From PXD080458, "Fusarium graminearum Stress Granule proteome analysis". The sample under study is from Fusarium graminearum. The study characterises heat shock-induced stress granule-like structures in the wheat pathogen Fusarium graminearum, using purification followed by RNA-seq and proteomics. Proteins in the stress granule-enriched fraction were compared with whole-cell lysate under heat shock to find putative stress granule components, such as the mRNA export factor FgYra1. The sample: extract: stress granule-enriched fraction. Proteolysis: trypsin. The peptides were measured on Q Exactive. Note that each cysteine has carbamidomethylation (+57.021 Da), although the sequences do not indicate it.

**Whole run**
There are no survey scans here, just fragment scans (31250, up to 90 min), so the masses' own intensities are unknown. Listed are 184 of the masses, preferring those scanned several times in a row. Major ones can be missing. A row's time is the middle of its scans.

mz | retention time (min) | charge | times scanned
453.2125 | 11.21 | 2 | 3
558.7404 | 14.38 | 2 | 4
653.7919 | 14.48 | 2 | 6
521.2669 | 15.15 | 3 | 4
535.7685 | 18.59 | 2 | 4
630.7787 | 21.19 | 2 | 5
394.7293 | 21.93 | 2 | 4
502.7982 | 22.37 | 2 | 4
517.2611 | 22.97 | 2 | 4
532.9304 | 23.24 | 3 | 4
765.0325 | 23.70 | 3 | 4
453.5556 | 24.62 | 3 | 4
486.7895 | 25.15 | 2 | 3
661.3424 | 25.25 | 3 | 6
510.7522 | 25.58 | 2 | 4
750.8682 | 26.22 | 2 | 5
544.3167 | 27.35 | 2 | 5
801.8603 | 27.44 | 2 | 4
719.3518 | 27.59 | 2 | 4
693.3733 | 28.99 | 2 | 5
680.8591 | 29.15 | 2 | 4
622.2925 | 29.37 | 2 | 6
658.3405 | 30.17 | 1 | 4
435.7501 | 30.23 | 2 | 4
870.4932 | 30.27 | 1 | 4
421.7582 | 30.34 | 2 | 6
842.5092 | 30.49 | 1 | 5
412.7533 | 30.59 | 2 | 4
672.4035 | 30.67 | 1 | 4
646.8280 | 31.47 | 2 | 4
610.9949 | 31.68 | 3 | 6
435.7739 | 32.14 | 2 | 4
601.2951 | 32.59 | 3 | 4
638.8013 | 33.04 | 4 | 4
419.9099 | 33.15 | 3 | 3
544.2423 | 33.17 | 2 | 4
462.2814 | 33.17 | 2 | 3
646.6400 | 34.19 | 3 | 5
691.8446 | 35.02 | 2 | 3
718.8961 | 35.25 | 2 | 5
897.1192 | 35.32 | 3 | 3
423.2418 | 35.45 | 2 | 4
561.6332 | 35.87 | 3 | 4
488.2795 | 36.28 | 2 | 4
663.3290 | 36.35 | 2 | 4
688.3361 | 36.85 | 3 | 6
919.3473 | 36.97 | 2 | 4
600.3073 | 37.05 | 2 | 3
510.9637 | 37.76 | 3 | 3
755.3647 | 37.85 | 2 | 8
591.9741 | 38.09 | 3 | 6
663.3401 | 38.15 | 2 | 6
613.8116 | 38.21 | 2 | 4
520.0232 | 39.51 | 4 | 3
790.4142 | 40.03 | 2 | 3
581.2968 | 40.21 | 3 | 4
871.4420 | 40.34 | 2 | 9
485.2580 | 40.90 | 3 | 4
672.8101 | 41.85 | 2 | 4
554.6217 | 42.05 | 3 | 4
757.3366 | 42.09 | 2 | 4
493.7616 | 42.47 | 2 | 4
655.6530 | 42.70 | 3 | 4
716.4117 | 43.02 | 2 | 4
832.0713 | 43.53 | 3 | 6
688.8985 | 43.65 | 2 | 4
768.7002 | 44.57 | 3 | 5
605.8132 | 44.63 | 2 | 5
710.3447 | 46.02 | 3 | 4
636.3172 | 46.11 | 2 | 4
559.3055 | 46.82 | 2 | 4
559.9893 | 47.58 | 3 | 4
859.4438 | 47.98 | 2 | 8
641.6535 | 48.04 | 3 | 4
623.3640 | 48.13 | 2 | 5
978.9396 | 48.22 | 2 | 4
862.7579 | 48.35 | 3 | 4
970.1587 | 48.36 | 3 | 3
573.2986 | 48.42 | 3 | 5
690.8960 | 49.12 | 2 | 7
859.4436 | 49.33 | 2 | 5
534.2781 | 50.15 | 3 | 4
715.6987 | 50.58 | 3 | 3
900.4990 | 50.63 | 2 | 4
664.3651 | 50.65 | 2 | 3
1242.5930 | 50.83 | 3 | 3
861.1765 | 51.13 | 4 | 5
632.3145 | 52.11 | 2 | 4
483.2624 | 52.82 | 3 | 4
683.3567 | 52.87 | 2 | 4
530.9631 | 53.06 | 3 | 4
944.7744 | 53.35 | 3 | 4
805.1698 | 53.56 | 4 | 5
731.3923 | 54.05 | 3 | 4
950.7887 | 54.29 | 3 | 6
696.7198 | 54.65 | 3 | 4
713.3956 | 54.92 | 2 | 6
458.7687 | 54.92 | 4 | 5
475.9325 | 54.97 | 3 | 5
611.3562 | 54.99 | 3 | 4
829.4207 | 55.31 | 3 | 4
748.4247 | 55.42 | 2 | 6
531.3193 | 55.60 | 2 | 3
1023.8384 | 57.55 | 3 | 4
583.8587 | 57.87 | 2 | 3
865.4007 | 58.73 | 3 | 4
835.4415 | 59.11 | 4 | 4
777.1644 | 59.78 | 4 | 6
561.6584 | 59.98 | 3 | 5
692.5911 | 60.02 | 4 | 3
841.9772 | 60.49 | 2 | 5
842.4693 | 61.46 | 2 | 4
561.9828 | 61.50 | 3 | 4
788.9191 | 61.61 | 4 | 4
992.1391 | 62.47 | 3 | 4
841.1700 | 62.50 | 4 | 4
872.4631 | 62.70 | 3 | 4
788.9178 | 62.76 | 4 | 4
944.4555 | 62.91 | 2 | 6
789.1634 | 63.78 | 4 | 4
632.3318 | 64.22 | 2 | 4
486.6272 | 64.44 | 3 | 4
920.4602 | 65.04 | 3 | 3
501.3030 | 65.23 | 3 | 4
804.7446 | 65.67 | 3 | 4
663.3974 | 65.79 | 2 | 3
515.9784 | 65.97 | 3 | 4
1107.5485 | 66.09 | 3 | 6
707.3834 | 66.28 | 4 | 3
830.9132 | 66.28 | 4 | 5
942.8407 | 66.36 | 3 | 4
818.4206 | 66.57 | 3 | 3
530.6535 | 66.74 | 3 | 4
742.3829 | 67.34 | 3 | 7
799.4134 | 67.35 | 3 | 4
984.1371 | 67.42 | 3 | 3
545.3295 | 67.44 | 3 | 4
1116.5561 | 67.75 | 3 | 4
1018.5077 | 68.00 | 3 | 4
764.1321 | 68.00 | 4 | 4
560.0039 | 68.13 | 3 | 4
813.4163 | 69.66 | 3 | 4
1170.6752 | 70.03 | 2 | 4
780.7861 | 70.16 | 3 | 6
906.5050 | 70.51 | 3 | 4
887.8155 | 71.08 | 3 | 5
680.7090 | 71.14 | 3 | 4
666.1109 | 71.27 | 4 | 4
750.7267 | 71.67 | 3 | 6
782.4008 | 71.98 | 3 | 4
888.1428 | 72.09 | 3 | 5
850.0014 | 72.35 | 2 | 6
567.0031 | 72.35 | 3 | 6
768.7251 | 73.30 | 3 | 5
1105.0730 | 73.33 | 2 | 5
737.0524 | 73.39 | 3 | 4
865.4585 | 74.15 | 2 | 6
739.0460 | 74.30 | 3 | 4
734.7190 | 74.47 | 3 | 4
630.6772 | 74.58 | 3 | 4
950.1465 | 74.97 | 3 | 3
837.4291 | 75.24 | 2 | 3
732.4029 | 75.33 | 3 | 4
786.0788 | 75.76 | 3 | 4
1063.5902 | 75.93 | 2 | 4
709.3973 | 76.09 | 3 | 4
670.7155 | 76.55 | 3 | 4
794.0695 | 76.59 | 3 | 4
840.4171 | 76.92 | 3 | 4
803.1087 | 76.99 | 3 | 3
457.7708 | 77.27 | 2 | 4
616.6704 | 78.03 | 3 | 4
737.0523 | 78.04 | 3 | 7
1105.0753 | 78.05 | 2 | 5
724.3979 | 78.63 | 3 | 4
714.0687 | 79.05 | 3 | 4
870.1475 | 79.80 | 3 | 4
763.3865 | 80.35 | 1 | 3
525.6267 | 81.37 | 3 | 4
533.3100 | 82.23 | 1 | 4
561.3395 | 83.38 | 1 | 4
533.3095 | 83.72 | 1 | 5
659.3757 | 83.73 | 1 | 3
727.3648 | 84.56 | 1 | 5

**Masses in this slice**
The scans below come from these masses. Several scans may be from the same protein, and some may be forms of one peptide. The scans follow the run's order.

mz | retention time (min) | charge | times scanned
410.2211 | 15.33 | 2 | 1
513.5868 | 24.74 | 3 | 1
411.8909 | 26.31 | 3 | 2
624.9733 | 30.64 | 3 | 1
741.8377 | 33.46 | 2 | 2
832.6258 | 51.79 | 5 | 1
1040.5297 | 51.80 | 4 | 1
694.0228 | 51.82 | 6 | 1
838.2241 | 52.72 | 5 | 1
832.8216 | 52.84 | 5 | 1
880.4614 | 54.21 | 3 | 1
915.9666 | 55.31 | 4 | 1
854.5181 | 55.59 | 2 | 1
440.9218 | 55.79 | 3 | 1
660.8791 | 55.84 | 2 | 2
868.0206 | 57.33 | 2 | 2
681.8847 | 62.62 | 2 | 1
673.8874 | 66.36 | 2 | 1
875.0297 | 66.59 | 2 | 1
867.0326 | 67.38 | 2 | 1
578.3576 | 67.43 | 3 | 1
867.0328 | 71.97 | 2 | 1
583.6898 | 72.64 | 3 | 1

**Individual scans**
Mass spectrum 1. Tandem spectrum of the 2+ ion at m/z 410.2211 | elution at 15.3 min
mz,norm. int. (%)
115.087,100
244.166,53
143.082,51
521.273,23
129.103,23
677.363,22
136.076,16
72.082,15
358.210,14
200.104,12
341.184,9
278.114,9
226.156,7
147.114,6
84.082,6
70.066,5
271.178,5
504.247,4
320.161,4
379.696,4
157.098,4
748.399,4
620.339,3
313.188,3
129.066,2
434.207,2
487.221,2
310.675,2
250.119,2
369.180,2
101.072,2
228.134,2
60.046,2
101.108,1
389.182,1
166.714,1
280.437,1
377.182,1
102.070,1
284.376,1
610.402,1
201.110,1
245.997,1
Peaks accounted for:
m/z 147.114: y1
m/z 244.166: y2
m/z 358.210: y3
m/z 521.273: y4
m/z 620.339: y5
m/z 310.675: y5^2+
m/z 677.363: y6
m/z 748.399: y7
m/z 143.082: b2
m/z 200.104: b3
m/z 129.103: y1-18
m/z 226.156: y2-18
m/z 341.184: y3-17
m/z 504.247: y4-17
m/z 115.087: a2
m/z 101.072: int. AG-28
m/z 129.066: int. AG
m/z 157.098: int. GV
m/z 228.134: int. AGV
m/z 250.119: int. YN-28
m/z 278.114: int. YN
m/z 320.161: int. GVY
m/z 377.182: int. VYN
m/z 434.207: int. GVYN
m/z 70.066: immonium P
m/z 72.082: immonium V
m/z 84.082: immonium K-17
m/z 101.108: immonium K
m/z 136.076: immonium Y
Best candidate: AAGVYNPK
Conf.: 0.99
Not ruled out: none
Protein: Malate dehydrogenase (FUG_LOCUS477691, A0A2H3HBP4, Gibberella zeae)

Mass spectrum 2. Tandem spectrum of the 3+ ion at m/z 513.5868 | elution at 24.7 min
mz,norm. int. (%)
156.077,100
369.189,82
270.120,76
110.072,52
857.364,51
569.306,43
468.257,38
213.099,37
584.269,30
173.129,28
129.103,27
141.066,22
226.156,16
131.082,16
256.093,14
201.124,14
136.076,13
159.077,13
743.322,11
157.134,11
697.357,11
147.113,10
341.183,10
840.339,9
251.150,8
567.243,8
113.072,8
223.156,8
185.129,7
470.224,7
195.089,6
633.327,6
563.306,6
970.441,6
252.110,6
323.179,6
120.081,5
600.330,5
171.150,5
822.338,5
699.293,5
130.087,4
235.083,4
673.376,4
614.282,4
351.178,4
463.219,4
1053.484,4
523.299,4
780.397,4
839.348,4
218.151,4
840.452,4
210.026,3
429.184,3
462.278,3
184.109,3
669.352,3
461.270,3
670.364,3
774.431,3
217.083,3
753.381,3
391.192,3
Peaks accounted for:
m/z 156.077: y1
m/z 213.099: y2
m/z 270.120: y3
m/z 369.189: y4
m/z 468.257: y5
m/z 569.306: y6
m/z 633.327: y12^2+
m/z 159.077: b2
m/z 614.282: b6
m/z 743.322: b7
m/z 857.364: b8
m/z 429.184: b8^2+
m/z 970.441: b9
m/z 195.089: y2-18
m/z 252.110: y3-18
m/z 351.178: y4-18
m/z 141.066: b2-18
m/z 256.093: b3-18
m/z 839.348: b8-18
m/z 840.339: b8-17
m/z 1053.484: b10-18
m/z 131.082: a2
m/z 173.129: int. TV-28
m/z 201.124: int. TV
m/z 217.083: int. TD
m/z 226.156: int. PK
m/z 341.183: int. DPK
m/z 470.224: int. PKDE
m/z 584.269: int. PKDEN
m/z 697.357: int. PKDENI
m/z 110.072: immonium H
Best candidate: GTDPKDENITVVGGH
Conf.: 0.99
Not ruled out: none
Protein: Malate dehydrogenase (FUG_LOCUS477691, A0A2H3HBP4, Gibberella zeae)

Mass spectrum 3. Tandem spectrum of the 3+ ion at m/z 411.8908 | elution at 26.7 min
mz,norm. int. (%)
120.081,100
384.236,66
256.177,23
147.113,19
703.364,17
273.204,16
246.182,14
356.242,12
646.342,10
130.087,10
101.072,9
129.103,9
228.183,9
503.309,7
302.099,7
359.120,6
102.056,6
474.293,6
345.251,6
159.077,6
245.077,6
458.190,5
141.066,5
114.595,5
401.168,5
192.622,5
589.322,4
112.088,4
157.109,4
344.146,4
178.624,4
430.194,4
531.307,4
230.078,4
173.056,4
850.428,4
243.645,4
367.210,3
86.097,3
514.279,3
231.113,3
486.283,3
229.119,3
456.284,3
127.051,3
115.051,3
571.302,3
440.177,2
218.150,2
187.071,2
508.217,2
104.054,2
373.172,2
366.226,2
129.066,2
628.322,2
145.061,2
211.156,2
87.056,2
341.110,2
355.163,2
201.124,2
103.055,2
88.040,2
Peaks accounted for:
m/z 147.113: y1
m/z 246.182: y2
m/z 345.251: y3
m/z 474.293: y4
m/z 589.322: y5
m/z 646.342: y6
m/z 703.364: y7
m/z 850.428: y8
m/z 256.177: b2
m/z 384.236: b3
m/z 192.622: b3^2+
m/z 531.307: b4
m/z 129.103: y1-18
m/z 130.087: y1-17
m/z 456.284: y4-18
m/z 366.226: b3-18
m/z 367.210: b3-17
m/z 514.279: b4-17
m/z 571.302: b5-17
m/z 628.322: b6-17
m/z 228.183: a2
m/z 356.242: a3
m/z 503.309: a4
m/z 87.056: int. GG-28
m/z 115.051: int. GG
m/z 145.061: int. GD-28
m/z 173.056: int. GD
m/z 201.124: int. EV-28
m/z 229.119: int. EV
m/z 230.078: int. GGD
m/z 245.077: int. DE
m/z 302.099: int. GDE
m/z 344.146: int. DEV
m/z 359.120: int. GGDE
m/z 401.168: int. GDEV
m/z 88.040: immonium D
m/z 101.072: immonium Q
m/z 102.056: immonium E
m/z 112.088: immonium R-17
m/z 120.081: immonium F
Best candidate: RVQFGGDEVVK
Conf.: 0.99
Not ruled out: none
Protein: Malate dehydrogenase (FUG_LOCUS477691, A0A2H3HBP4, Gibberella zeae)

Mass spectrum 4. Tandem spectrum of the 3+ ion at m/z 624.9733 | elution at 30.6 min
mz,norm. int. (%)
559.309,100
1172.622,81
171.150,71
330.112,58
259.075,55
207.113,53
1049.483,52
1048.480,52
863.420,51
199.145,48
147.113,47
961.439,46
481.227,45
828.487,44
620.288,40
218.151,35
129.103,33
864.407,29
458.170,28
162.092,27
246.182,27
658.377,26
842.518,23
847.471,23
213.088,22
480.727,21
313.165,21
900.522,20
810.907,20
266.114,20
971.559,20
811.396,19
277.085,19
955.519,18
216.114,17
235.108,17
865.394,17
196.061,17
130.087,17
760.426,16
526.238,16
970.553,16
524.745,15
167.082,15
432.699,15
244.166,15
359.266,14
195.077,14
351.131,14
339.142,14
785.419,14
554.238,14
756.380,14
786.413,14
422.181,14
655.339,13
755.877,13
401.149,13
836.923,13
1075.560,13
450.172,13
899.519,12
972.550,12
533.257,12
Peaks accounted for:
m/z 147.113: y1
m/z 246.182: y2
m/z 359.266: y3
m/z 760.426: y7
m/z 1075.560: y10
m/z 1172.622: y11
m/z 655.339: y12^2+
m/z 755.877: y14^2+
m/z 863.420: y16^2+
m/z 235.108: b2
m/z 129.103: y1-18
m/z 130.087: y1-17
m/z 810.907: y15-18^2+
m/z 811.396: y15-17^2+
m/z 207.113: a2
m/z 339.142: int. SNH
m/z 756.380: y14^2+ M+1
Best candidate: FSQSNHPDLSSNAELVK
Conf.: 0.99
Not ruled out: none
Protein: Malate dehydrogenase (FUG_LOCUS477691, A0A2H3HBP4, Gibberella zeae)

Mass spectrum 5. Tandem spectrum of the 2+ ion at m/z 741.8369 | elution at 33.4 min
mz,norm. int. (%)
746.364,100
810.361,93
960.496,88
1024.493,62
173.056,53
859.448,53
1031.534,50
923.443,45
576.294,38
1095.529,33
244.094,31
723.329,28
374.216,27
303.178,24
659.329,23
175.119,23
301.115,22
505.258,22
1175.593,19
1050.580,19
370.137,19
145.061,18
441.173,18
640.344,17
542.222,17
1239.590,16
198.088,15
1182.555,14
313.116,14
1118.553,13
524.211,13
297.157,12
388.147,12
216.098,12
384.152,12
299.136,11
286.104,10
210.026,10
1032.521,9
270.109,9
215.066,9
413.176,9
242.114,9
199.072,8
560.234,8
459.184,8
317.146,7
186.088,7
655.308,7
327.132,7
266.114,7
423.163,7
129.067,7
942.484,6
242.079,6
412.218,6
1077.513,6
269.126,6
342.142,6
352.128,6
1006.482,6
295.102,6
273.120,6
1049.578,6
Peaks accounted for:
m/z 175.119: y1
m/z 303.178: y3
m/z 374.216: y4
m/z 505.258: y5
m/z 576.294: y6
m/z 723.329: y7
m/z 810.361: y8
m/z 923.443: y9
m/z 1024.493: y10
m/z 1095.529: y11
m/z 1182.555: y12
m/z 1239.590: y13
m/z 173.056: b2
m/z 244.094: b3
m/z 301.115: b4
m/z 388.147: b5
m/z 459.184: b6
m/z 560.234: b7
m/z 659.329: y7-64
m/z 746.364: y8-64
m/z 859.448: y9-64
m/z 960.496: y10-64
m/z 1006.482: y10-18
m/z 1031.534: y11-64
m/z 1077.513: y11-18
m/z 1175.593: y13-64
m/z 370.137: b5-18
m/z 441.173: b6-18
m/z 542.222: b7-18
m/z 655.308: b8-18
m/z 145.061: a2
m/z 216.098: a3
m/z 273.120: a4
m/z 129.067: int. GA
m/z 186.088: int. GAG
m/z 317.146: int. GSAT
Best candidate: DGAGSATLSM(ox)AMAGAR
Conf.: 0.99
Not ruled out: none
Protein: Malate dehydrogenase (FUG_LOCUS477691, A0A2H3HBP4, Gibberella zeae)

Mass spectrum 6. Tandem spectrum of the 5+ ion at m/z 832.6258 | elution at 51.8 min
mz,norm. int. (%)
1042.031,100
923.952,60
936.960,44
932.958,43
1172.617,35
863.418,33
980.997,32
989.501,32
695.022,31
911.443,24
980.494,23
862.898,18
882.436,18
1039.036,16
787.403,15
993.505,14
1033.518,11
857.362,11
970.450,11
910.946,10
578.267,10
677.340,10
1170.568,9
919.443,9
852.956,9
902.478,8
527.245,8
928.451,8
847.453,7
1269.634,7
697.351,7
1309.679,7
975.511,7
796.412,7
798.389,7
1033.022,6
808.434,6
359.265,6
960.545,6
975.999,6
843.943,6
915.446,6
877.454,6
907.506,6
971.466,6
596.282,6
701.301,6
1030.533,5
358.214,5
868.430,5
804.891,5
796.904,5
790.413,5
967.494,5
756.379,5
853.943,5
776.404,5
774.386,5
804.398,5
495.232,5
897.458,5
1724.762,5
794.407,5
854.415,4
Peaks accounted for:
m/z 359.265: y3
m/z 847.453: y8
m/z 960.545: y9
m/z 1172.617: y11
m/z 1309.679: y12
m/z 936.960: y17^2+
m/z 993.505: y18^2+
m/z 1042.031: y19^2+
m/z 695.022: y19^3+
m/z 857.362: b8
m/z 970.450: b9
m/z 1170.568: b11
m/z 1269.634: b12
m/z 882.436: b18^2+
m/z 932.958: b19^2+
m/z 989.501: b20^2+
m/z 1039.036: b21^2+
m/z 854.415: y16-18^2+
m/z 928.451: y17-17^2+
m/z 1033.022: y19-18^2+
m/z 1033.518: y19-17^2+
m/z 527.245: b10-18^2+
m/z 923.952: b19-18^2+
m/z 980.494: b20-18^2+
m/z 358.214: int. PLF
m/z 697.351: int. PKDENI
m/z 980.997: b20-18^2+ M+1
Best candidate: GTDPKDENITVVGGHSGVTIVPLFSQSNHPDLSSNAELVK
Conf.: 0.90
Not ruled out: none
Protein: Malate dehydrogenase (FUG_LOCUS477691, A0A2H3HBP4, Gibberella zeae)

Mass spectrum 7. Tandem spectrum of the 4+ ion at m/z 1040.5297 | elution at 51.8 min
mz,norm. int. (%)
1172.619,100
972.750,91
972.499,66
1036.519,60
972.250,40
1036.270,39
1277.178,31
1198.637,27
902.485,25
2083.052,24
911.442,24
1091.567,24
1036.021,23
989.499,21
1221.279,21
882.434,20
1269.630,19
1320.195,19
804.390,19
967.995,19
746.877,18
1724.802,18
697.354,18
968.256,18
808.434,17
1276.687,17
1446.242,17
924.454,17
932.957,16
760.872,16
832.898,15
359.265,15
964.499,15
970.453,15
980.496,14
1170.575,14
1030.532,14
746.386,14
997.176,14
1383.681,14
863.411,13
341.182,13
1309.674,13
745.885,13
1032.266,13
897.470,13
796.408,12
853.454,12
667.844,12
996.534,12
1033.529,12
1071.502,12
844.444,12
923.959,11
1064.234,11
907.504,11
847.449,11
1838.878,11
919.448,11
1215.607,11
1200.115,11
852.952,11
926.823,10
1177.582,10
The same neutral mass as scan 6, in a different charge state and at about the same time. The peaks in common include that scan's b12, b18^2+, b19^2+, b20^2+, y3, y8, y11 and y12.
Peaks accounted for:
m/z 359.265: y3
m/z 847.449: y8
m/z 1172.619: y11
m/z 1309.674: y12
m/z 863.411: y16^2+
m/z 2083.052: y19
m/z 1091.567: y20^2+
m/z 1198.637: y22^2+
m/z 1276.687: y24^2+
m/z 1320.195: y25^2+
m/z 997.176: y29^3+
m/z 970.453: b9
m/z 1071.502: b10
m/z 1170.575: b11
m/z 1269.630: b12
m/z 1383.681: b14
m/z 760.872: b15^2+
m/z 804.390: b16^2+
m/z 832.898: b17^2+
m/z 882.434: b18^2+
m/z 932.957: b19^2+
m/z 989.499: b20^2+
m/z 746.877: y14-18^2+
m/z 1033.529: y19-17^2+
m/z 923.959: b19-18^2+
m/z 924.454: b19-17^2+
m/z 980.496: b20-18^2+
m/z 1030.532: b21-17^2+
m/z 1036.021: precursor-18^4+
m/z 1036.270: precursor-17^4+
m/z 341.182: int. DPK
m/z 697.354: int. PKDENI
m/z 1036.519: precursor-17^4+ M+1
m/z 1277.178: y24^2+ M+1
Best candidate: GTDPKDENITVVGGHSGVTIVPLFSQSNHPDLSSNAELVK
Conf.: 0.90
Not ruled out: none
Protein: Malate dehydrogenase (FUG_LOCUS477691, A0A2H3HBP4, Gibberella zeae)

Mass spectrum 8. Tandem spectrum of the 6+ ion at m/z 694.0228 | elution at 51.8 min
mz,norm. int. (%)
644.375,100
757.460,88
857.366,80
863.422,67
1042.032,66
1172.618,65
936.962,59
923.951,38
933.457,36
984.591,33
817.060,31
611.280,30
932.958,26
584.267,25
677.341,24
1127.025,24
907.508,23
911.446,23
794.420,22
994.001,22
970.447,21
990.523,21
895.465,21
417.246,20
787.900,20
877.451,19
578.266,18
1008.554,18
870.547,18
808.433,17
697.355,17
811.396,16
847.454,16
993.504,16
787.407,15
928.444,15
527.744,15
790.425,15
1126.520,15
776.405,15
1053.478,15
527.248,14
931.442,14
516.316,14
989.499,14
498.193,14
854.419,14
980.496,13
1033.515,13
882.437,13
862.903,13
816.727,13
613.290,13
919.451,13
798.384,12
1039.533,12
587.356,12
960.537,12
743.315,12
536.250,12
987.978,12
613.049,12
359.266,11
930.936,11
Same neutral mass as scan 6, in a different charge state and at about the same time. The peaks in common include that scan's b20^2+, y3, y8, y9, y11, y17^2+, y18^2+ and y19^2+.
Peaks accounted for:
m/z 359.266: y3
m/z 847.454: y8
m/z 960.537: y9
m/z 1172.618: y11
m/z 863.422: y16^2+
m/z 936.962: y17^2+
m/z 993.504: y18^2+
m/z 1042.032: y19^2+
m/z 743.315: b7
m/z 857.366: b8
m/z 970.447: b9
m/z 536.250: b10^2+
m/z 882.437: b18^2+
m/z 932.958: b19^2+
m/z 989.499: b20^2+
m/z 811.396: y15-17^2+
m/z 854.419: y16-18^2+
m/z 928.444: y17-17^2+
m/z 1033.515: y19-17^2+
m/z 1053.478: b10-18
m/z 527.248: b10-18^2+
m/z 527.744: b10-17^2+
m/z 923.951: b19-18^2+
m/z 980.496: b20-18^2+
m/z 584.267: int. PKDEN
m/z 697.355: int. PKDENI
m/z 933.457: b19^2+ M+1
m/z 994.001: y18^2+ M+1
Best candidate: GTDPKDENITVVGGHSGVTIVPLFSQSNHPDLSSNAELVK
Conf.: 0.90
Not ruled out: none
Protein: Malate dehydrogenase (FUG_LOCUS477691, A0A2H3HBP4, Gibberella zeae)

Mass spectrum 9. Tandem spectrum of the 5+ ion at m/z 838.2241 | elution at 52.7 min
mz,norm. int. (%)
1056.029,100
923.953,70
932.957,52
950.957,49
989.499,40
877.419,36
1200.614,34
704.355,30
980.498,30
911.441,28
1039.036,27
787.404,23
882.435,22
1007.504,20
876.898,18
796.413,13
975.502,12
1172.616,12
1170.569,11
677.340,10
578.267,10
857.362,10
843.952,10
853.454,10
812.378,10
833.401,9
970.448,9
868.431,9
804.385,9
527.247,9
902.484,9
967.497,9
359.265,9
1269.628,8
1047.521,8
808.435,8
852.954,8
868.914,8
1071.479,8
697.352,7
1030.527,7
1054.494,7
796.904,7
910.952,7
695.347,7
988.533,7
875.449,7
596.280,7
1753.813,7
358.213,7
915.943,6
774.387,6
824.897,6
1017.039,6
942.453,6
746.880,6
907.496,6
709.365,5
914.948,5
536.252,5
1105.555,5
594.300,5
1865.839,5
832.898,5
Peaks accounted for:
m/z 359.265: y3
m/z 875.449: y8
m/z 988.533: y9
m/z 1200.614: y11
m/z 1753.813: y16
m/z 877.419: y16^2+
m/z 950.957: y17^2+
m/z 1007.504: y18^2+
m/z 1056.029: y19^2+
m/z 704.355: y19^3+
m/z 1105.555: y20^2+
m/z 857.362: b8
m/z 970.448: b9
m/z 1071.479: b10
m/z 536.252: b10^2+
m/z 1170.569: b11
m/z 1269.628: b12
m/z 804.385: b16^2+
m/z 832.898: b17^2+
m/z 882.435: b18^2+
m/z 932.957: b19^2+
m/z 989.499: b20^2+
m/z 1039.036: b21^2+
m/z 824.897: y15-18^2+
m/z 868.431: y16-18^2+
m/z 868.914: y16-17^2+
m/z 942.453: y17-17^2+
m/z 1047.521: y19-17^2+
m/z 527.247: b10-18^2+
m/z 923.953: b19-18^2+
m/z 980.498: b20-18^2+
m/z 1030.527: b21-17^2+
m/z 358.213: int. PLF
m/z 697.352: int. PKDENI
m/z 833.401: b17^2+ M+1
Best candidate: GTDPKDENITVVGGHSGVTIVPLFSQSNHPDLS(fo)SNAELVK
Conf.: 0.20
Not ruled out: GTDPKDENITVVGGHSGVTIVPLFSQSNHPDLSS(fo)NAELVK (prob. 0.20); other (prob. 0.60)
Protein: Malate dehydrogenase (FUG_LOCUS477691, A0A2H3HBP4, Gibberella zeae), if the peptide is right

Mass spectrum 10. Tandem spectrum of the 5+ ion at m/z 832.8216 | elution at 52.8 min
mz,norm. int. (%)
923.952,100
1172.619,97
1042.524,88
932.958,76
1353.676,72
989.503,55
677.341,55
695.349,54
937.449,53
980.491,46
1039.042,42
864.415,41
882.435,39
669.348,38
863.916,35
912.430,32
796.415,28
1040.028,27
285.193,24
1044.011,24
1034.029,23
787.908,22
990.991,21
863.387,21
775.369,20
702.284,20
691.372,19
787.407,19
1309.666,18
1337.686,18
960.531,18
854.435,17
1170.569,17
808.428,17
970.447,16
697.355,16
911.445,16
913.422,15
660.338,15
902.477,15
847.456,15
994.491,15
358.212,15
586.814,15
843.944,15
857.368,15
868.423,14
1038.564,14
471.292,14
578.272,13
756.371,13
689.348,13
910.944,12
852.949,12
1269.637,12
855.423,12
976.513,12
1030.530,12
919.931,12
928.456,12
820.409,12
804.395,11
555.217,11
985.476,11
Relative to scan 8, this peptide measures about 0.98 Da heavier. Shared peaks include scan 8's b8, b9, b18^2+, b19^2+, b20^2+, y8, y9 and y11. Shifted by that mass, divided by the ion's charge: scan 8's y16^2+ to 863.916, y17^2+ to 937.449, y19^2+ to 1042.524.
Peaks accounted for:
m/z 847.456: y8
m/z 960.531: y9
m/z 1172.619: y11
m/z 586.814: y11^2+
m/z 1309.666: y12
m/z 756.371: y14^2+
m/z 820.409: y15^2+
m/z 863.916: y16^2+
m/z 937.449: y17^2+
m/z 1042.524: y19^2+
m/z 695.349: y19^3+
m/z 1030.530: y30^3+
m/z 857.368: b8
m/z 970.447: b9
m/z 1170.569: b11
m/z 1269.637: b12
m/z 804.395: b16^2+
m/z 882.435: b18^2+
m/z 932.958: b19^2+
m/z 989.503: b20^2+
m/z 1039.042: b21^2+
m/z 928.456: y17-18^2+
m/z 985.476: y18-17^2+
m/z 923.952: b19-18^2+
m/z 980.491: b20-18^2+
m/z 358.212: int. PLF
m/z 660.338: int. PLFSQS
m/z 697.355: int. PKDENI
m/z 864.415: y16^2+ M+1
Best candidate: GTDPKDENITVVGGHSGVTIVPLFSQSN(deam)HPDLSSNAELVK
Conf.: 0.85
Not ruled out: other (prob. 0.15)
Protein: Malate dehydrogenase (FUG_LOCUS477691, A0A2H3HBP4, Gibberella zeae)

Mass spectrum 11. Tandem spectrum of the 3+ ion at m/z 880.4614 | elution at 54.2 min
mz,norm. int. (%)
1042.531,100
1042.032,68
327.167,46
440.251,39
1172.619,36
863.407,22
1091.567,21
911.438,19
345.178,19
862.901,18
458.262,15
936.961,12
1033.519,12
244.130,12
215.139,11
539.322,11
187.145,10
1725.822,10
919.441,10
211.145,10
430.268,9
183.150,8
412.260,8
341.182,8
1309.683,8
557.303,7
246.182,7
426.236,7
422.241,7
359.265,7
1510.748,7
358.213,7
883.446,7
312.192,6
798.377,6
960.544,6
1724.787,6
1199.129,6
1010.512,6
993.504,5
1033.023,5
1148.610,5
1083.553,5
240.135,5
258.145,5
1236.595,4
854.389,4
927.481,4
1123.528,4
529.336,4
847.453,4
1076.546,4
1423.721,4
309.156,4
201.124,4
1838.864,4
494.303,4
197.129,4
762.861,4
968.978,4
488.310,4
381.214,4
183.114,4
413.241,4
Against scan 4, the neutral mass is about 766.46 Da heavier. Recurring here: scan 4's y2, y3 and y11.
Peaks accounted for:
m/z 246.182: y2
m/z 359.265: y3
m/z 488.310: y4
m/z 847.453: y8
m/z 960.544: y9
m/z 1172.619: y11
m/z 1309.683: y12
m/z 1423.721: y13
m/z 1510.748: y14
m/z 936.961: y17^2+
m/z 993.504: y18^2+
m/z 1042.032: y19^2+
m/z 1091.567: y20^2+
m/z 244.130: b3
m/z 345.178: b4
m/z 458.262: b5
m/z 1076.546: b21^2+
m/z 1033.023: y19-18^2+
m/z 1033.519: y19-17^2+
m/z 327.167: b4-18
m/z 440.251: b5-18
m/z 539.322: b6-18
m/z 430.268: a5
m/z 183.114: int. VT-18
m/z 183.150: int. PL-28
m/z 187.145: int. TI-28
m/z 197.129: int. VP
m/z 201.124: int. VT
m/z 211.145: int. PL
m/z 215.139: int. TI
m/z 240.135: int. GVT-18
m/z 258.145: int. GVT
m/z 358.213: int. PLF
m/z 413.241: int. AELV
m/z 1042.531: y19^2+ M+1
Best candidate: SGVTIVPLFSQSNHPDLSSNAELVK
Conf.: 0.99
Not ruled out: none
Protein: Malate dehydrogenase (FUG_LOCUS477691, A0A2H3HBP4, Gibberella zeae)

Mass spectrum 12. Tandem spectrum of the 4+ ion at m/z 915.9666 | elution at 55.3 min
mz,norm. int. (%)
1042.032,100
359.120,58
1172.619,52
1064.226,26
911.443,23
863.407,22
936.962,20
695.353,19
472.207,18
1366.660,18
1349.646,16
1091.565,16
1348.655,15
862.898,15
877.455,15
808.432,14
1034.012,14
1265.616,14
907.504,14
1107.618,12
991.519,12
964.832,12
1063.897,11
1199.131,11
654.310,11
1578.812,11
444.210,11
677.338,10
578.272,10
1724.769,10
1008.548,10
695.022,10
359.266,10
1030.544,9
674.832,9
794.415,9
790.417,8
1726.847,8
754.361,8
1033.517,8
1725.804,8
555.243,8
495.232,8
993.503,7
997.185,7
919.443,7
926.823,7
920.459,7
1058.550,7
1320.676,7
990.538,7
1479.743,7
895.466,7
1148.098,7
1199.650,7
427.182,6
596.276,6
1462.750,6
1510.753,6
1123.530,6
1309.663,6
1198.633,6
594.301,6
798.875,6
Compared with scan 7, this peptide measures about 498.25 Da lighter. Shared peaks include scan 7's y3, y11, y12, y20^2+, y22^2+ and y29^3+. Shifted by that mass: that scan's b9 to 472.207 (b4 here).
Peaks accounted for:
m/z 359.266: y3
m/z 1172.619: y11
m/z 1309.663: y12
m/z 1510.753: y14
m/z 936.962: y17^2+
m/z 993.503: y18^2+
m/z 1042.032: y19^2+
m/z 695.022: y19^3+
m/z 1091.565: y20^2+
m/z 1148.098: y21^2+
m/z 1198.633: y22^2+
m/z 997.185: y29^3+
m/z 1063.897: y31^3+
m/z 359.120: b3
m/z 472.207: b4
m/z 1265.616: b13
m/z 1366.660: b14
m/z 1479.743: b15
m/z 1578.812: b16
m/z 1058.550: y10-17
m/z 1033.517: y19-17^2+
m/z 555.243: b5-18
m/z 654.310: b6-18
m/z 754.361: b7-17
m/z 1348.655: b14-18
m/z 1349.646: b14-17
m/z 674.832: b14-18^2+
m/z 444.210: a4
m/z 695.353: y19^3+ M+1
m/z 1034.012: y19-17^2+ M+1
m/z 1064.226: y31^3+ M+1
m/z 1199.131: y22^2+ M+1
Best candidate: DENITVVGGHSGVTIVPLFSQSNHPDLSSNAELVK
Conf.: 0.90
Not ruled out: none
Protein: Malate dehydrogenase (FUG_LOCUS477691, A0A2H3HBP4, Gibberella zeae)

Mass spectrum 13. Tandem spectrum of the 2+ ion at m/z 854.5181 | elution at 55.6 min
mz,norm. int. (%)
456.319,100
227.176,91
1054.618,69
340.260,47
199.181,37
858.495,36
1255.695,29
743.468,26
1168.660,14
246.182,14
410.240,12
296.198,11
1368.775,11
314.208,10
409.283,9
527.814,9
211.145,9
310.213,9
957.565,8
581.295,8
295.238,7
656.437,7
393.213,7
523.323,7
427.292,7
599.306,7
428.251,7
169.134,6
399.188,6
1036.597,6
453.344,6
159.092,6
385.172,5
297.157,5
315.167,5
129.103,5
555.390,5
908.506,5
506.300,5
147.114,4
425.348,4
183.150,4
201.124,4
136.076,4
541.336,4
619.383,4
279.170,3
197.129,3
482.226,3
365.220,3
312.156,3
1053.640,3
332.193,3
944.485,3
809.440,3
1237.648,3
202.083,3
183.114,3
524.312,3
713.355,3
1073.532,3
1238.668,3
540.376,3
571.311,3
Peaks accounted for:
m/z 147.114: y1
m/z 246.182: y2
m/z 456.319: y4
m/z 555.390: y5
m/z 656.437: y6
m/z 743.468: y7
m/z 858.495: y8
m/z 957.565: y9
m/z 1054.618: y10
m/z 527.814: y10^2+
m/z 1168.660: y11
m/z 1255.695: y12
m/z 1368.775: y13
m/z 227.176: b2
m/z 340.260: b3
m/z 453.344: b4
m/z 540.376: b5
m/z 129.103: y1-18
m/z 1036.597: y10-18
m/z 1238.668: y12-17
m/z 199.181: a2
m/z 425.348: a4
m/z 169.134: int. PV-28
m/z 183.114: int. IS-18
m/z 183.150: int. PI-28
m/z 197.129: int. PV
m/z 201.124: int. IS
m/z 202.083: int. SN
m/z 211.145: int. PI
m/z 296.198: int. IIS-18
m/z 297.157: int. ISN-18
m/z 310.213: int. VPI
m/z 312.156: int. PVN(deam)
m/z 314.208: int. IIS
m/z 315.167: int. ISN
m/z 399.188: int. PVN(deam)S
m/z 409.283: int. VPIV
m/z 427.292: int. LIIS
m/z 428.251: int. IISN
m/z 599.306: int. PVN(deam)STV
Best candidate: LLIISNPVN(deam)STVPIVK
Conf.: 0.99
Not ruled out: none
Protein: Malate dehydrogenase (FUG_LOCUS477691, A0A2H3HBP4, Gibberella zeae)

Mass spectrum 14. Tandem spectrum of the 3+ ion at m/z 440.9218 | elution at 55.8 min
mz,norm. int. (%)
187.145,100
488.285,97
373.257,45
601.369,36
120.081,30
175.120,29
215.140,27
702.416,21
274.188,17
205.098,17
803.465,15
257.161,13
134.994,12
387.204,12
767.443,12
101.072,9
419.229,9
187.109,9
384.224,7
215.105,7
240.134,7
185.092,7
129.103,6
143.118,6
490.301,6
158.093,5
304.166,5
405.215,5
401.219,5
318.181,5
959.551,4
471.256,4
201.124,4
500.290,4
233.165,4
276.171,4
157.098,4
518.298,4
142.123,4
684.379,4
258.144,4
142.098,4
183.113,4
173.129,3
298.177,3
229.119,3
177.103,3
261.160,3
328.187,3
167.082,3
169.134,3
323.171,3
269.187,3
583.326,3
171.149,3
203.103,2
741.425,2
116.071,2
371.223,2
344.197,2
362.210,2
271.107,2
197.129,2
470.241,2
Peaks accounted for:
m/z 175.120: y1
m/z 274.188: y2
m/z 373.257: y3
m/z 488.285: y4
m/z 601.369: y5
m/z 702.416: y6
m/z 803.465: y7
m/z 959.551: y9
m/z 215.140: b2
m/z 362.210: b3
m/z 419.229: b4
m/z 518.298: b5
m/z 158.093: y1-17
m/z 257.161: y2-17
m/z 471.256: y4-17
m/z 197.129: b2-18
m/z 344.197: b3-18
m/z 401.219: b4-18
m/z 500.290: b5-18
m/z 187.145: a2
m/z 490.301: a5
m/z 129.103: int. GV-28
m/z 157.098: int. GV
m/z 173.129: int. VT-28
m/z 177.103: int. FG-28
m/z 183.113: int. VT-18
m/z 185.092: int. TT-18
m/z 187.109: int. DV-28
m/z 201.124: int. VT
m/z 203.103: int. TT
m/z 205.098: int. FG
m/z 215.105: int. DV
m/z 229.119: int. LD
m/z 233.165: int. LF-28
m/z 240.134: int. GVT-18
m/z 258.144: int. GVT
m/z 261.160: int. LF
m/z 304.166: int. FGV
m/z 318.181: int. LFG
m/z 328.187: int. LDV
m/z 405.215: int. FGVT
m/z 120.081: immonium F
Best candidate: TLFGVTTLDVVR
Conf.: 0.99
Not ruled out: none
Protein: Malate dehydrogenase (FUG_LOCUS477691, A0A2H3HBP4, Gibberella zeae)

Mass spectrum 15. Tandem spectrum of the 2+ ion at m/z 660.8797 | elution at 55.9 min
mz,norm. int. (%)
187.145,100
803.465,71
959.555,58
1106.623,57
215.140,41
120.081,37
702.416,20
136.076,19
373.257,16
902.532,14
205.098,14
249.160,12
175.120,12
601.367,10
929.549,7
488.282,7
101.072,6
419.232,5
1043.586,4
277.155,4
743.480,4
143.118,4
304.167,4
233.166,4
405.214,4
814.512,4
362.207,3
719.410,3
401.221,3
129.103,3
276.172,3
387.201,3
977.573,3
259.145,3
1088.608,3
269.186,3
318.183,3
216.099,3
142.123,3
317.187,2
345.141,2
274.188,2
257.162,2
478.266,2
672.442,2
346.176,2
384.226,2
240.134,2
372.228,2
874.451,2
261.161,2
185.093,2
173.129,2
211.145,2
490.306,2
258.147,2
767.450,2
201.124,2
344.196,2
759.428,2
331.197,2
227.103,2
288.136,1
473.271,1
Same neutral mass as scan 14, in a different charge state and at about the same time. The peaks in common include scan 14's y1, y2, y3, y4, y5, y6, y7 and y9.
Peaks accounted for:
m/z 175.120: y1
m/z 274.188: y2
m/z 373.257: y3
m/z 488.282: y4
m/z 601.367: y5
m/z 702.416: y6
m/z 803.465: y7
m/z 902.532: y8
m/z 959.555: y9
m/z 1106.623: y10
m/z 215.140: b2
m/z 362.207: b3
m/z 419.232: b4
m/z 257.162: y2-17
m/z 1088.608: y10-18
m/z 344.196: b3-18
m/z 401.221: b4-18
m/z 187.145: a2
m/z 173.129: int. VT-28
m/z 201.124: int. VT
m/z 205.098: int. FG
m/z 233.166: int. LF-28
m/z 240.134: int. GVT-18
m/z 258.147: int. GVT
m/z 261.161: int. LF
m/z 304.167: int. FGV
m/z 318.183: int. LFG
m/z 405.214: int. FGVT
m/z 120.081: immonium F
Best candidate: TLFGVTTLDVVR
Conf.: 0.99
Not ruled out: none
Protein: Malate dehydrogenase (FUG_LOCUS477691, A0A2H3HBP4, Gibberella zeae)

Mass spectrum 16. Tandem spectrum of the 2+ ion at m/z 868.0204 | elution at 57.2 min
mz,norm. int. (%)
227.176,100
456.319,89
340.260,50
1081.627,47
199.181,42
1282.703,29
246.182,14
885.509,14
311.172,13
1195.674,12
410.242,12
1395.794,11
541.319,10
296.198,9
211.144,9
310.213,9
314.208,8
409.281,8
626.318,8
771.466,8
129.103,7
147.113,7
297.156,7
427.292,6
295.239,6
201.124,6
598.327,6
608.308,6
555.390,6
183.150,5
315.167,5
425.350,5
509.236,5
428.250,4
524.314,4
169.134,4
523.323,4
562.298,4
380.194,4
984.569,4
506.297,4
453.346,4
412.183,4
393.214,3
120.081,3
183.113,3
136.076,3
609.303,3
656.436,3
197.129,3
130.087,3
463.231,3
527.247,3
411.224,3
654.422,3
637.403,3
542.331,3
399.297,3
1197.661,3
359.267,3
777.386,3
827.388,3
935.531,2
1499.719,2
Relative to scan 13, the neutral mass is about 27.00 Da heavier. Recurring here: that scan's b2, b3, b4, y1, y2, y4, y5 and y6. Moved by the same mass, divided by the ion's charge: that scan's y8 to 885.509, y9 to 984.569, y10 to 1081.627, y10^2+ to 541.319, y11 to 1195.674.
Peaks accounted for:
m/z 147.113: y1
m/z 246.182: y2
m/z 359.267: y3
m/z 456.319: y4
m/z 555.390: y5
m/z 656.436: y6
m/z 771.466: y7
m/z 885.509: y8
m/z 984.569: y9
m/z 1081.627: y10
m/z 541.319: y10^2+
m/z 1195.674: y11
m/z 1282.703: y12
m/z 1395.794: y13
m/z 227.176: b2
m/z 340.260: b3
m/z 453.346: b4
m/z 654.422: b6
m/z 129.103: y1-18
m/z 130.087: y1-17
m/z 637.403: b6-17
m/z 199.181: a2
m/z 425.350: a4
m/z 169.134: int. PV-28
m/z 183.113: int. IS-18
m/z 183.150: int. PI-28
m/z 197.129: int. PV
m/z 201.124: int. IS
m/z 211.144: int. PI
m/z 296.198: int. IIS-18
m/z 297.156: int. ISN-18
m/z 310.213: int. VPI
m/z 311.172: int. NPV
m/z 314.208: int. IIS
m/z 315.167: int. ISN
m/z 409.281: int. VPIV
m/z 427.292: int. LIIS
m/z 428.250: int. IISN
m/z 527.247: int. PVNS(fo)T
m/z 626.318: int. PVNS(fo)TV
Best candidate: LLIISNPVNS(fo)TVPIVK
Conf.: 0.90
Not ruled out: none
Protein: Malate dehydrogenase (FUG_LOCUS477691, A0A2H3HBP4, Gibberella zeae)

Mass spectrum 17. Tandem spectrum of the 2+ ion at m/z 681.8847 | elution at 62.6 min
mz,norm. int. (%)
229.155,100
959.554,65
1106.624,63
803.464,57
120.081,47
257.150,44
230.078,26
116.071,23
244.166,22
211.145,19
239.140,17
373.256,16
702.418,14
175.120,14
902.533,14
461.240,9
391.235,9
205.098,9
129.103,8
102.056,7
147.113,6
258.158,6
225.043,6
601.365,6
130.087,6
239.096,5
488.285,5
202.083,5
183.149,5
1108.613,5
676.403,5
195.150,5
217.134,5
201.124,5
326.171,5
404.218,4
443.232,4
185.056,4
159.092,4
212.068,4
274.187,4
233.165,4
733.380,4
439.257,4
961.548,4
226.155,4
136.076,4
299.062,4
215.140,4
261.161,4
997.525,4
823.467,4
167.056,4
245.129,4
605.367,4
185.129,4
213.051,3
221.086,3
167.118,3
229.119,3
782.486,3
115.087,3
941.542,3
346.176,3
Against scan 15, the neutral mass is about 42.01 Da heavier. Shared peaks include that scan's y3, y4, y5, y6, y7, y8, y9 and y10. Shifted by that mass: that scan's b2 to 257.150, b3 to 404.218, b4 to 461.240.
Peaks accounted for:
m/z 175.120: y1
m/z 274.187: y2
m/z 373.256: y3
m/z 488.285: y4
m/z 601.365: y5
m/z 702.418: y6
m/z 803.464: y7
m/z 902.533: y8
m/z 959.554: y9
m/z 1106.624: y10
m/z 257.150: b2
m/z 404.218: b3
m/z 461.240: b4
m/z 941.542: y9-18
m/z 239.140: b2-18
m/z 443.232: b4-18
m/z 116.071: a1
m/z 229.155: a2
m/z 201.124: int. VT
m/z 205.098: int. FG
m/z 215.140: int. TL
m/z 229.119: int. LD
m/z 233.165: int. LF-28
m/z 261.161: int. LF
m/z 120.081: immonium F
Best candidate: (ac)-TLFGVTTLDVVR
Conf.: 0.75
Not ruled out: other (prob. 0.25)
Protein: Malate dehydrogenase (FUG_LOCUS477691, A0A2H3HBP4, Gibberella zeae), if the peptide is right

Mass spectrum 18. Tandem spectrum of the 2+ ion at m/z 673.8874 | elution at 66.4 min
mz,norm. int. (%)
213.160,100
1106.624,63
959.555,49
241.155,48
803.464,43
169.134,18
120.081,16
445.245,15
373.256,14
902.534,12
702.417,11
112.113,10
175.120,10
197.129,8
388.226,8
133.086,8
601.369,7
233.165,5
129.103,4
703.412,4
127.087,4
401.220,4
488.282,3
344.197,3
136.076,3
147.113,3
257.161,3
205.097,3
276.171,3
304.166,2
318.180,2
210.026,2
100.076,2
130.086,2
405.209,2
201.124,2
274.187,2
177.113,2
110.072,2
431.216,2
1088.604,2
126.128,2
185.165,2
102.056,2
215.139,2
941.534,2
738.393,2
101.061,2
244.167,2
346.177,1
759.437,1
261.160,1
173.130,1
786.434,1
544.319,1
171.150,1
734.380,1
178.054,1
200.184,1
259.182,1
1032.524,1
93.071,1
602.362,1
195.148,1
Relative to scan 15, this peptide measures about 26.02 Da heavier. Shared peaks include scan 15's y3, y4, y5, y6, y7, y8, y9 and y10. Moved by the same mass: scan 15's b2 to 241.155, b3 to 388.226, b4 to 445.245.
Peaks accounted for:
m/z 175.120: y1
m/z 274.187: y2
m/z 373.256: y3
m/z 488.282: y4
m/z 601.369: y5
m/z 702.417: y6
m/z 803.464: y7
m/z 902.534: y8
m/z 959.555: y9
m/z 1106.624: y10
m/z 241.155: b2
m/z 388.226: b3
m/z 445.245: b4
m/z 544.319: b5
m/z 257.161: y2-17
m/z 786.434: y7-17
m/z 1088.604: y10-18
m/z 100.076: a1
m/z 213.160: a2
m/z 173.130: int. VT-28
m/z 197.129: int. TL-18
m/z 201.124: int. VT
m/z 205.097: int. FG
m/z 215.139: int. TL
m/z 233.165: int. LF-28
m/z 261.160: int. LF
m/z 304.166: int. FGV
m/z 318.180: int. LFG
m/z 431.216: int. TTLD
m/z 120.081: immonium F
Best candidate: (+26)-TLFGVTTLDVVR
Conf.: 0.80
Not ruled out: other (prob. 0.20)
Protein: Malate dehydrogenase (FUG_LOCUS477691, A0A2H3HBP4, Gibberella zeae), if the peptide is right

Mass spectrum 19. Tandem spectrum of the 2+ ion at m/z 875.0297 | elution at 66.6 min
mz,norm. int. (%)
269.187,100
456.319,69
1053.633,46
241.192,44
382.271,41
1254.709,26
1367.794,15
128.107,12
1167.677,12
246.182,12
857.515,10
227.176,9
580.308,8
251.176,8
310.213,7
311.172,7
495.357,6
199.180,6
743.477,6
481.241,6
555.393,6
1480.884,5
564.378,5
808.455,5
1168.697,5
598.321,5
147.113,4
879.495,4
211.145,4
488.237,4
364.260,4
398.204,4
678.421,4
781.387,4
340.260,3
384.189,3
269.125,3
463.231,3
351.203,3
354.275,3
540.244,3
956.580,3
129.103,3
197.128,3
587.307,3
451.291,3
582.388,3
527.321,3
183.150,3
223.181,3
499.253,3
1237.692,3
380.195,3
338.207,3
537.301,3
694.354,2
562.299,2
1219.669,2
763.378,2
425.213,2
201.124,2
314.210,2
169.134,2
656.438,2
Compared with scan 16, the neutral mass is about 14.02 Da heavier. Recurring here: scan 16's y1, y2, y4, y5 and y6.
Peaks accounted for:
m/z 147.113: y1
m/z 246.182: y2
m/z 456.319: y4
m/z 555.393: y5
m/z 656.438: y6
m/z 857.515: y8
m/z 956.580: y9
m/z 1053.633: y10
m/z 527.321: y10^2+
m/z 1167.677: y11
m/z 1254.709: y12
m/z 1367.794: y13
m/z 1480.884: y14
m/z 269.187: b2
m/z 382.271: b3
m/z 495.357: b4
m/z 582.388: b5
m/z 129.103: y1-18
m/z 1237.692: y12-17
m/z 251.176: b2-18
m/z 364.260: b3-18
m/z 564.378: b5-18
m/z 678.421: b6-18
m/z 128.107: a1
m/z 241.192: a2
m/z 354.275: a3
m/z 169.134: int. PV-28
m/z 183.150: int. PI-28
m/z 197.128: int. PV
m/z 199.180: int. LI-28
m/z 201.124: int. IS
m/z 211.145: int. PI
m/z 227.176: int. LI
m/z 310.213: int. VPI
m/z 311.172: int. NPV
m/z 314.210: int. IIS
m/z 340.260: int. LII
m/z 398.204: int. SNPV
m/z 425.213: int. NPVN
m/z 499.253: int. PVNST
m/z 598.321: int. PVNSTV
Best candidate: (ac)-LLIISNPVNSTVPIVK
Conf.: 0.85
Not ruled out: other (prob. 0.15)
Protein: Malate dehydrogenase (FUG_LOCUS477691, A0A2H3HBP4, Gibberella zeae)

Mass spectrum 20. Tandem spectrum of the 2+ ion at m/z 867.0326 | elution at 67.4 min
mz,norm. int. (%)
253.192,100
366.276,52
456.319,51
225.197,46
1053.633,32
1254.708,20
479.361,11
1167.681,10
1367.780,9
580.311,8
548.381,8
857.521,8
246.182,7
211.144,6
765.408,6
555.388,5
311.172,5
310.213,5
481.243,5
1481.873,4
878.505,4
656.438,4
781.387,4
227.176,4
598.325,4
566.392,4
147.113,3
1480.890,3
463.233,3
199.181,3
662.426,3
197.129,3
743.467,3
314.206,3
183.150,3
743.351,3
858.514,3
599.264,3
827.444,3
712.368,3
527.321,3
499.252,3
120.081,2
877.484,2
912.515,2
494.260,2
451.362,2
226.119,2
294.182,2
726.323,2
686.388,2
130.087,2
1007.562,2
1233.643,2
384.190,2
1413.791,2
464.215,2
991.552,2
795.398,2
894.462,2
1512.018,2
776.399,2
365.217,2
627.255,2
Compared with scan 16, this peptide measures about 1.98 Da lighter. Shared peaks include that scan's y1, y2, y4, y5 and y6.
Peaks accounted for:
m/z 147.113: y1
m/z 246.182: y2
m/z 456.319: y4
m/z 555.388: y5
m/z 656.438: y6
m/z 743.467: y7
m/z 1053.633: y10
m/z 527.321: y10^2+
m/z 1167.681: y11
m/z 1254.708: y12
m/z 1367.780: y13
m/z 1480.890: y14
m/z 253.192: b2
m/z 366.276: b3
m/z 479.361: b4
m/z 566.392: b5
m/z 130.087: y1-17
m/z 548.381: b5-18
m/z 662.426: b6-18
m/z 225.197: a2
m/z 451.362: a4
m/z 858.514: precursor-17^2+
m/z 183.150: int. PI-28
m/z 197.129: int. PV
m/z 199.181: int. LI-28
m/z 211.144: int. PI
m/z 227.176: int. LI
m/z 310.213: int. VPI
m/z 311.172: int. NPV
m/z 314.206: int. IIS
m/z 499.252: int. PVNST
m/z 598.325: int. PVNSTV
Best candidate: (+26)-LLIISNPVNSTVPIVK
Conf.: 0.90
Not ruled out: none
Protein: Malate dehydrogenase (FUG_LOCUS477691, A0A2H3HBP4, Gibberella zeae)

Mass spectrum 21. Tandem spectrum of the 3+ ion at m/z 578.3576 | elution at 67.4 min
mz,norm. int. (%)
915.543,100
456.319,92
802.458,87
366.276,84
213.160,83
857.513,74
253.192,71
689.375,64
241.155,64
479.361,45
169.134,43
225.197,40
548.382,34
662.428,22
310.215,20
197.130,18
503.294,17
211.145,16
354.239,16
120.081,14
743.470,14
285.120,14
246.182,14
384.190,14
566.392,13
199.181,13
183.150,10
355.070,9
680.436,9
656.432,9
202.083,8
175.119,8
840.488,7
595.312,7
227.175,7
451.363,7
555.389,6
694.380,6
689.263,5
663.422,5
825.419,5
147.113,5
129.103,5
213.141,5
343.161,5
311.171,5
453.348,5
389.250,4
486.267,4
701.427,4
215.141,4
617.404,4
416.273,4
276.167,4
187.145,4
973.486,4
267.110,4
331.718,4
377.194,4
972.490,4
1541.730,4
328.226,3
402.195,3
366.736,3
Same neutral mass as scan 20, in a different charge state and at about the same time. Shared peaks include scan 20's b4, b5, y1, y2, y4, y5, y6 and y7.
Peaks accounted for:
m/z 147.113: y1
m/z 246.182: y2
m/z 456.319: y4
m/z 555.389: y5
m/z 656.432: y6
m/z 743.470: y7
m/z 857.513: y8
m/z 253.192: b2
m/z 366.276: b3
m/z 479.361: b4
m/z 566.392: b5
m/z 680.436: b6
m/z 129.103: y1-18
m/z 840.488: y8-17
m/z 548.382: b5-18
m/z 662.428: b6-18
m/z 225.197: a2
m/z 451.363: a4
m/z 169.134: int. PV-28
m/z 183.150: int. PI-28
m/z 197.130: int. PV
m/z 199.181: int. LI-28
m/z 202.083: int. SN
m/z 211.145: int. PI
m/z 213.160: int. IV
m/z 227.175: int. LI
m/z 310.215: int. VPI
m/z 311.171: int. NPV
Best candidate: (+26)-LLIISNPVNSTVPIVK
Conf.: 0.90
Not ruled out: none
Protein: Malate dehydrogenase (FUG_LOCUS477691, A0A2H3HBP4, Gibberella zeae)

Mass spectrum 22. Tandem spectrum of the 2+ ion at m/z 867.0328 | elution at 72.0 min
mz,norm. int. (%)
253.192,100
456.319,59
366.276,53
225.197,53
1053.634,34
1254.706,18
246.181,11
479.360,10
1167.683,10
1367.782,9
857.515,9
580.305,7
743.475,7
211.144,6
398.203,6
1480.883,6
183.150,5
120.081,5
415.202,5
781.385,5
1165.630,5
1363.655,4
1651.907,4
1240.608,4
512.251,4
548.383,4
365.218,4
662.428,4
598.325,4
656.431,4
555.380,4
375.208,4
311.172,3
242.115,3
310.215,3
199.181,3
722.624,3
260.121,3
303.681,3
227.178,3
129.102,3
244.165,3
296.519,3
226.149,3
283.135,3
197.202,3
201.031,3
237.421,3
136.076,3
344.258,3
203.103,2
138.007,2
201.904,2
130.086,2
The same neutral mass as scan 21, in a different charge state, but 5 min later. The peaks in common include scan 21's b3, b4, y2, y4, y5, y6, y7 and y8.
Peaks accounted for:
m/z 246.181: y2
m/z 456.319: y4
m/z 555.380: y5
m/z 656.431: y6
m/z 743.475: y7
m/z 857.515: y8
m/z 1053.634: y10
m/z 1167.683: y11
m/z 1254.706: y12
m/z 1367.782: y13
m/z 1480.883: y14
m/z 253.192: b2
m/z 366.276: b3
m/z 479.360: b4
m/z 129.102: y1-18
m/z 130.086: y1-17
m/z 548.383: b5-18
m/z 662.428: b6-18
m/z 225.197: a2
m/z 183.150: int. PI-28
m/z 199.181: int. LI-28
m/z 211.144: int. PI
m/z 227.178: int. LI
m/z 310.215: int. VPI
m/z 311.172: int. NPV
m/z 398.203: int. SNPV
m/z 598.325: int. PVNSTV
Best candidate: (+26)-LLIISNPVNSTVPIVK
Conf.: 0.90
Not ruled out: none
Protein: Malate dehydrogenase (FUG_LOCUS477691, A0A2H3HBP4, Gibberella zeae)

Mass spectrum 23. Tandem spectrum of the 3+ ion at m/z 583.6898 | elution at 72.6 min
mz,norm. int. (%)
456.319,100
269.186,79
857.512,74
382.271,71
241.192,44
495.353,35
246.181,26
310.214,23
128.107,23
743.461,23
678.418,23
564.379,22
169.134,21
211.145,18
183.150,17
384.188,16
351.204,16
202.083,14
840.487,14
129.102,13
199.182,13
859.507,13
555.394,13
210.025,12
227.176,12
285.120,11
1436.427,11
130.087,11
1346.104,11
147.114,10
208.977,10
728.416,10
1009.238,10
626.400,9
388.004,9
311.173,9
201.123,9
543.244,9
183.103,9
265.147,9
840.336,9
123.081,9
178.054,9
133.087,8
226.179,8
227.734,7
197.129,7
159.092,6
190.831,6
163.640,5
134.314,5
The same neutral mass as scan 19, in a different charge state, but 6 min later. Recurring here: scan 19's b2, b3, b4, y1, y2, y4 and y8.
Peaks accounted for:
m/z 147.114: y1
m/z 246.181: y2
m/z 456.319: y4
m/z 743.461: y7
m/z 857.512: y8
m/z 269.186: b2
m/z 382.271: b3
m/z 495.353: b4
m/z 129.102: y1-18
m/z 130.087: y1-17
m/z 840.487: y8-17
m/z 564.379: b5-18
m/z 678.418: b6-18
m/z 128.107: a1
m/z 241.192: a2
m/z 169.134: int. PV-28
m/z 183.150: int. PI-28
m/z 197.129: int. PV
m/z 199.182: int. LI-28
m/z 201.123: int. IS
m/z 202.083: int. SN
m/z 211.145: int. PI
m/z 227.176: int. LI
m/z 310.214: int. VPI
m/z 311.173: int. NPV
Best candidate: (ac)-LLIISNPVNSTVPIVK
Conf.: 0.85
Not ruled out: other (prob. 0.15)
Protein: Malate dehydrogenase (FUG_LOCUS477691, A0A2H3HBP4, Gibberella zeae)

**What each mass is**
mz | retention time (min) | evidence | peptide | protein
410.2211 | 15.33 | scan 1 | AAGVYNPK | Malate dehydrogenase (A0A2H3HBP4)
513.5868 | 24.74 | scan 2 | GTDPKDENITVVGGH | Malate dehydrogenase (A0A2H3HBP4)
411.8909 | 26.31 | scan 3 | RVQFGGDEVVK | Malate dehydrogenase (A0A2H3HBP4)
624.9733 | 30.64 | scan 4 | FSQSNHPDLSSNAELVK | Malate dehydrogenase (A0A2H3HBP4)
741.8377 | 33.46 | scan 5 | DGAGSATLSM(ox)AMAGAR | Malate dehydrogenase (A0A2H3HBP4)
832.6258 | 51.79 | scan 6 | GTDPKDENITVVGGHSGVTIVPLFSQSNHPDLSSNAELVK | Malate dehydrogenase (A0A2H3HBP4)
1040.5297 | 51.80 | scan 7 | GTDPKDENITVVGGHSGVTIVPLFSQSNHPDLSSNAELVK | Malate dehydrogenase (A0A2H3HBP4)
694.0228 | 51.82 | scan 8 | GTDPKDENITVVGGHSGVTIVPLFSQSNHPDLSSNAELVK | Malate dehydrogenase (A0A2H3HBP4)
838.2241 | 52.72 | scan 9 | GTDPKDENITVVGGHSGVTIVPLFSQSNHPDLS(fo)SNAELVK (only a guess) | Malate dehydrogenase (A0A2H3HBP4), if the peptide is right
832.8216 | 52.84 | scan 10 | GTDPKDENITVVGGHSGVTIVPLFSQSN(deam)HPDLSSNAELVK | Malate dehydrogenase (A0A2H3HBP4)
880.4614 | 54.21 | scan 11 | SGVTIVPLFSQSNHPDLSSNAELVK | Malate dehydrogenase (A0A2H3HBP4)
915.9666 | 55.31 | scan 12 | DENITVVGGHSGVTIVPLFSQSNHPDLSSNAELVK | Malate dehydrogenase (A0A2H3HBP4)
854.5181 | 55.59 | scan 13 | LLIISNPVN(deam)STVPIVK | Malate dehydrogenase (A0A2H3HBP4)
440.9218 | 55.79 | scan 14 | TLFGVTTLDVVR | Malate dehydrogenase (A0A2H3HBP4)
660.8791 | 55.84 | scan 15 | TLFGVTTLDVVR | Malate dehydrogenase (A0A2H3HBP4)
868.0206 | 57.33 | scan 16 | LLIISNPVNS(fo)TVPIVK | Malate dehydrogenase (A0A2H3HBP4)
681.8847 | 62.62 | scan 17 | (ac)-TLFGVTTLDVVR (uncertain) | Malate dehydrogenase (A0A2H3HBP4), if the peptide is right
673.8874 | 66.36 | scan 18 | (+26)-TLFGVTTLDVVR (uncertain) | Malate dehydrogenase (A0A2H3HBP4), if the peptide is right
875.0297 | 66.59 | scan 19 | (ac)-LLIISNPVNSTVPIVK | Malate dehydrogenase (A0A2H3HBP4)
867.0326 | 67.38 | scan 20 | (+26)-LLIISNPVNSTVPIVK | Malate dehydrogenase (A0A2H3HBP4)
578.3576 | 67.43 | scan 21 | (+26)-LLIISNPVNSTVPIVK | Malate dehydrogenase (A0A2H3HBP4)
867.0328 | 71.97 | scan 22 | (+26)-LLIISNPVNSTVPIVK | Malate dehydrogenase (A0A2H3HBP4)
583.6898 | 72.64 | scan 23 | (ac)-LLIISNPVNSTVPIVK | Malate dehydrogenase (A0A2H3HBP4)

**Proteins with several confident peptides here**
- Scans 1, 2, 3, 4, 5, 6, 7, 8, 10, 11, 12, 13, 14, 15, 16, 19, 20, 21, 22 and 23: 10 peptides of Malate dehydrogenase (FUG_LOCUS477691, A0A2H3HBP4, Gibberella zeae). These scans cover residues 133-148, 153-172, 182-232 and 235-250 of its 336 residues. Scans 9, 17 and 18 may belong here too.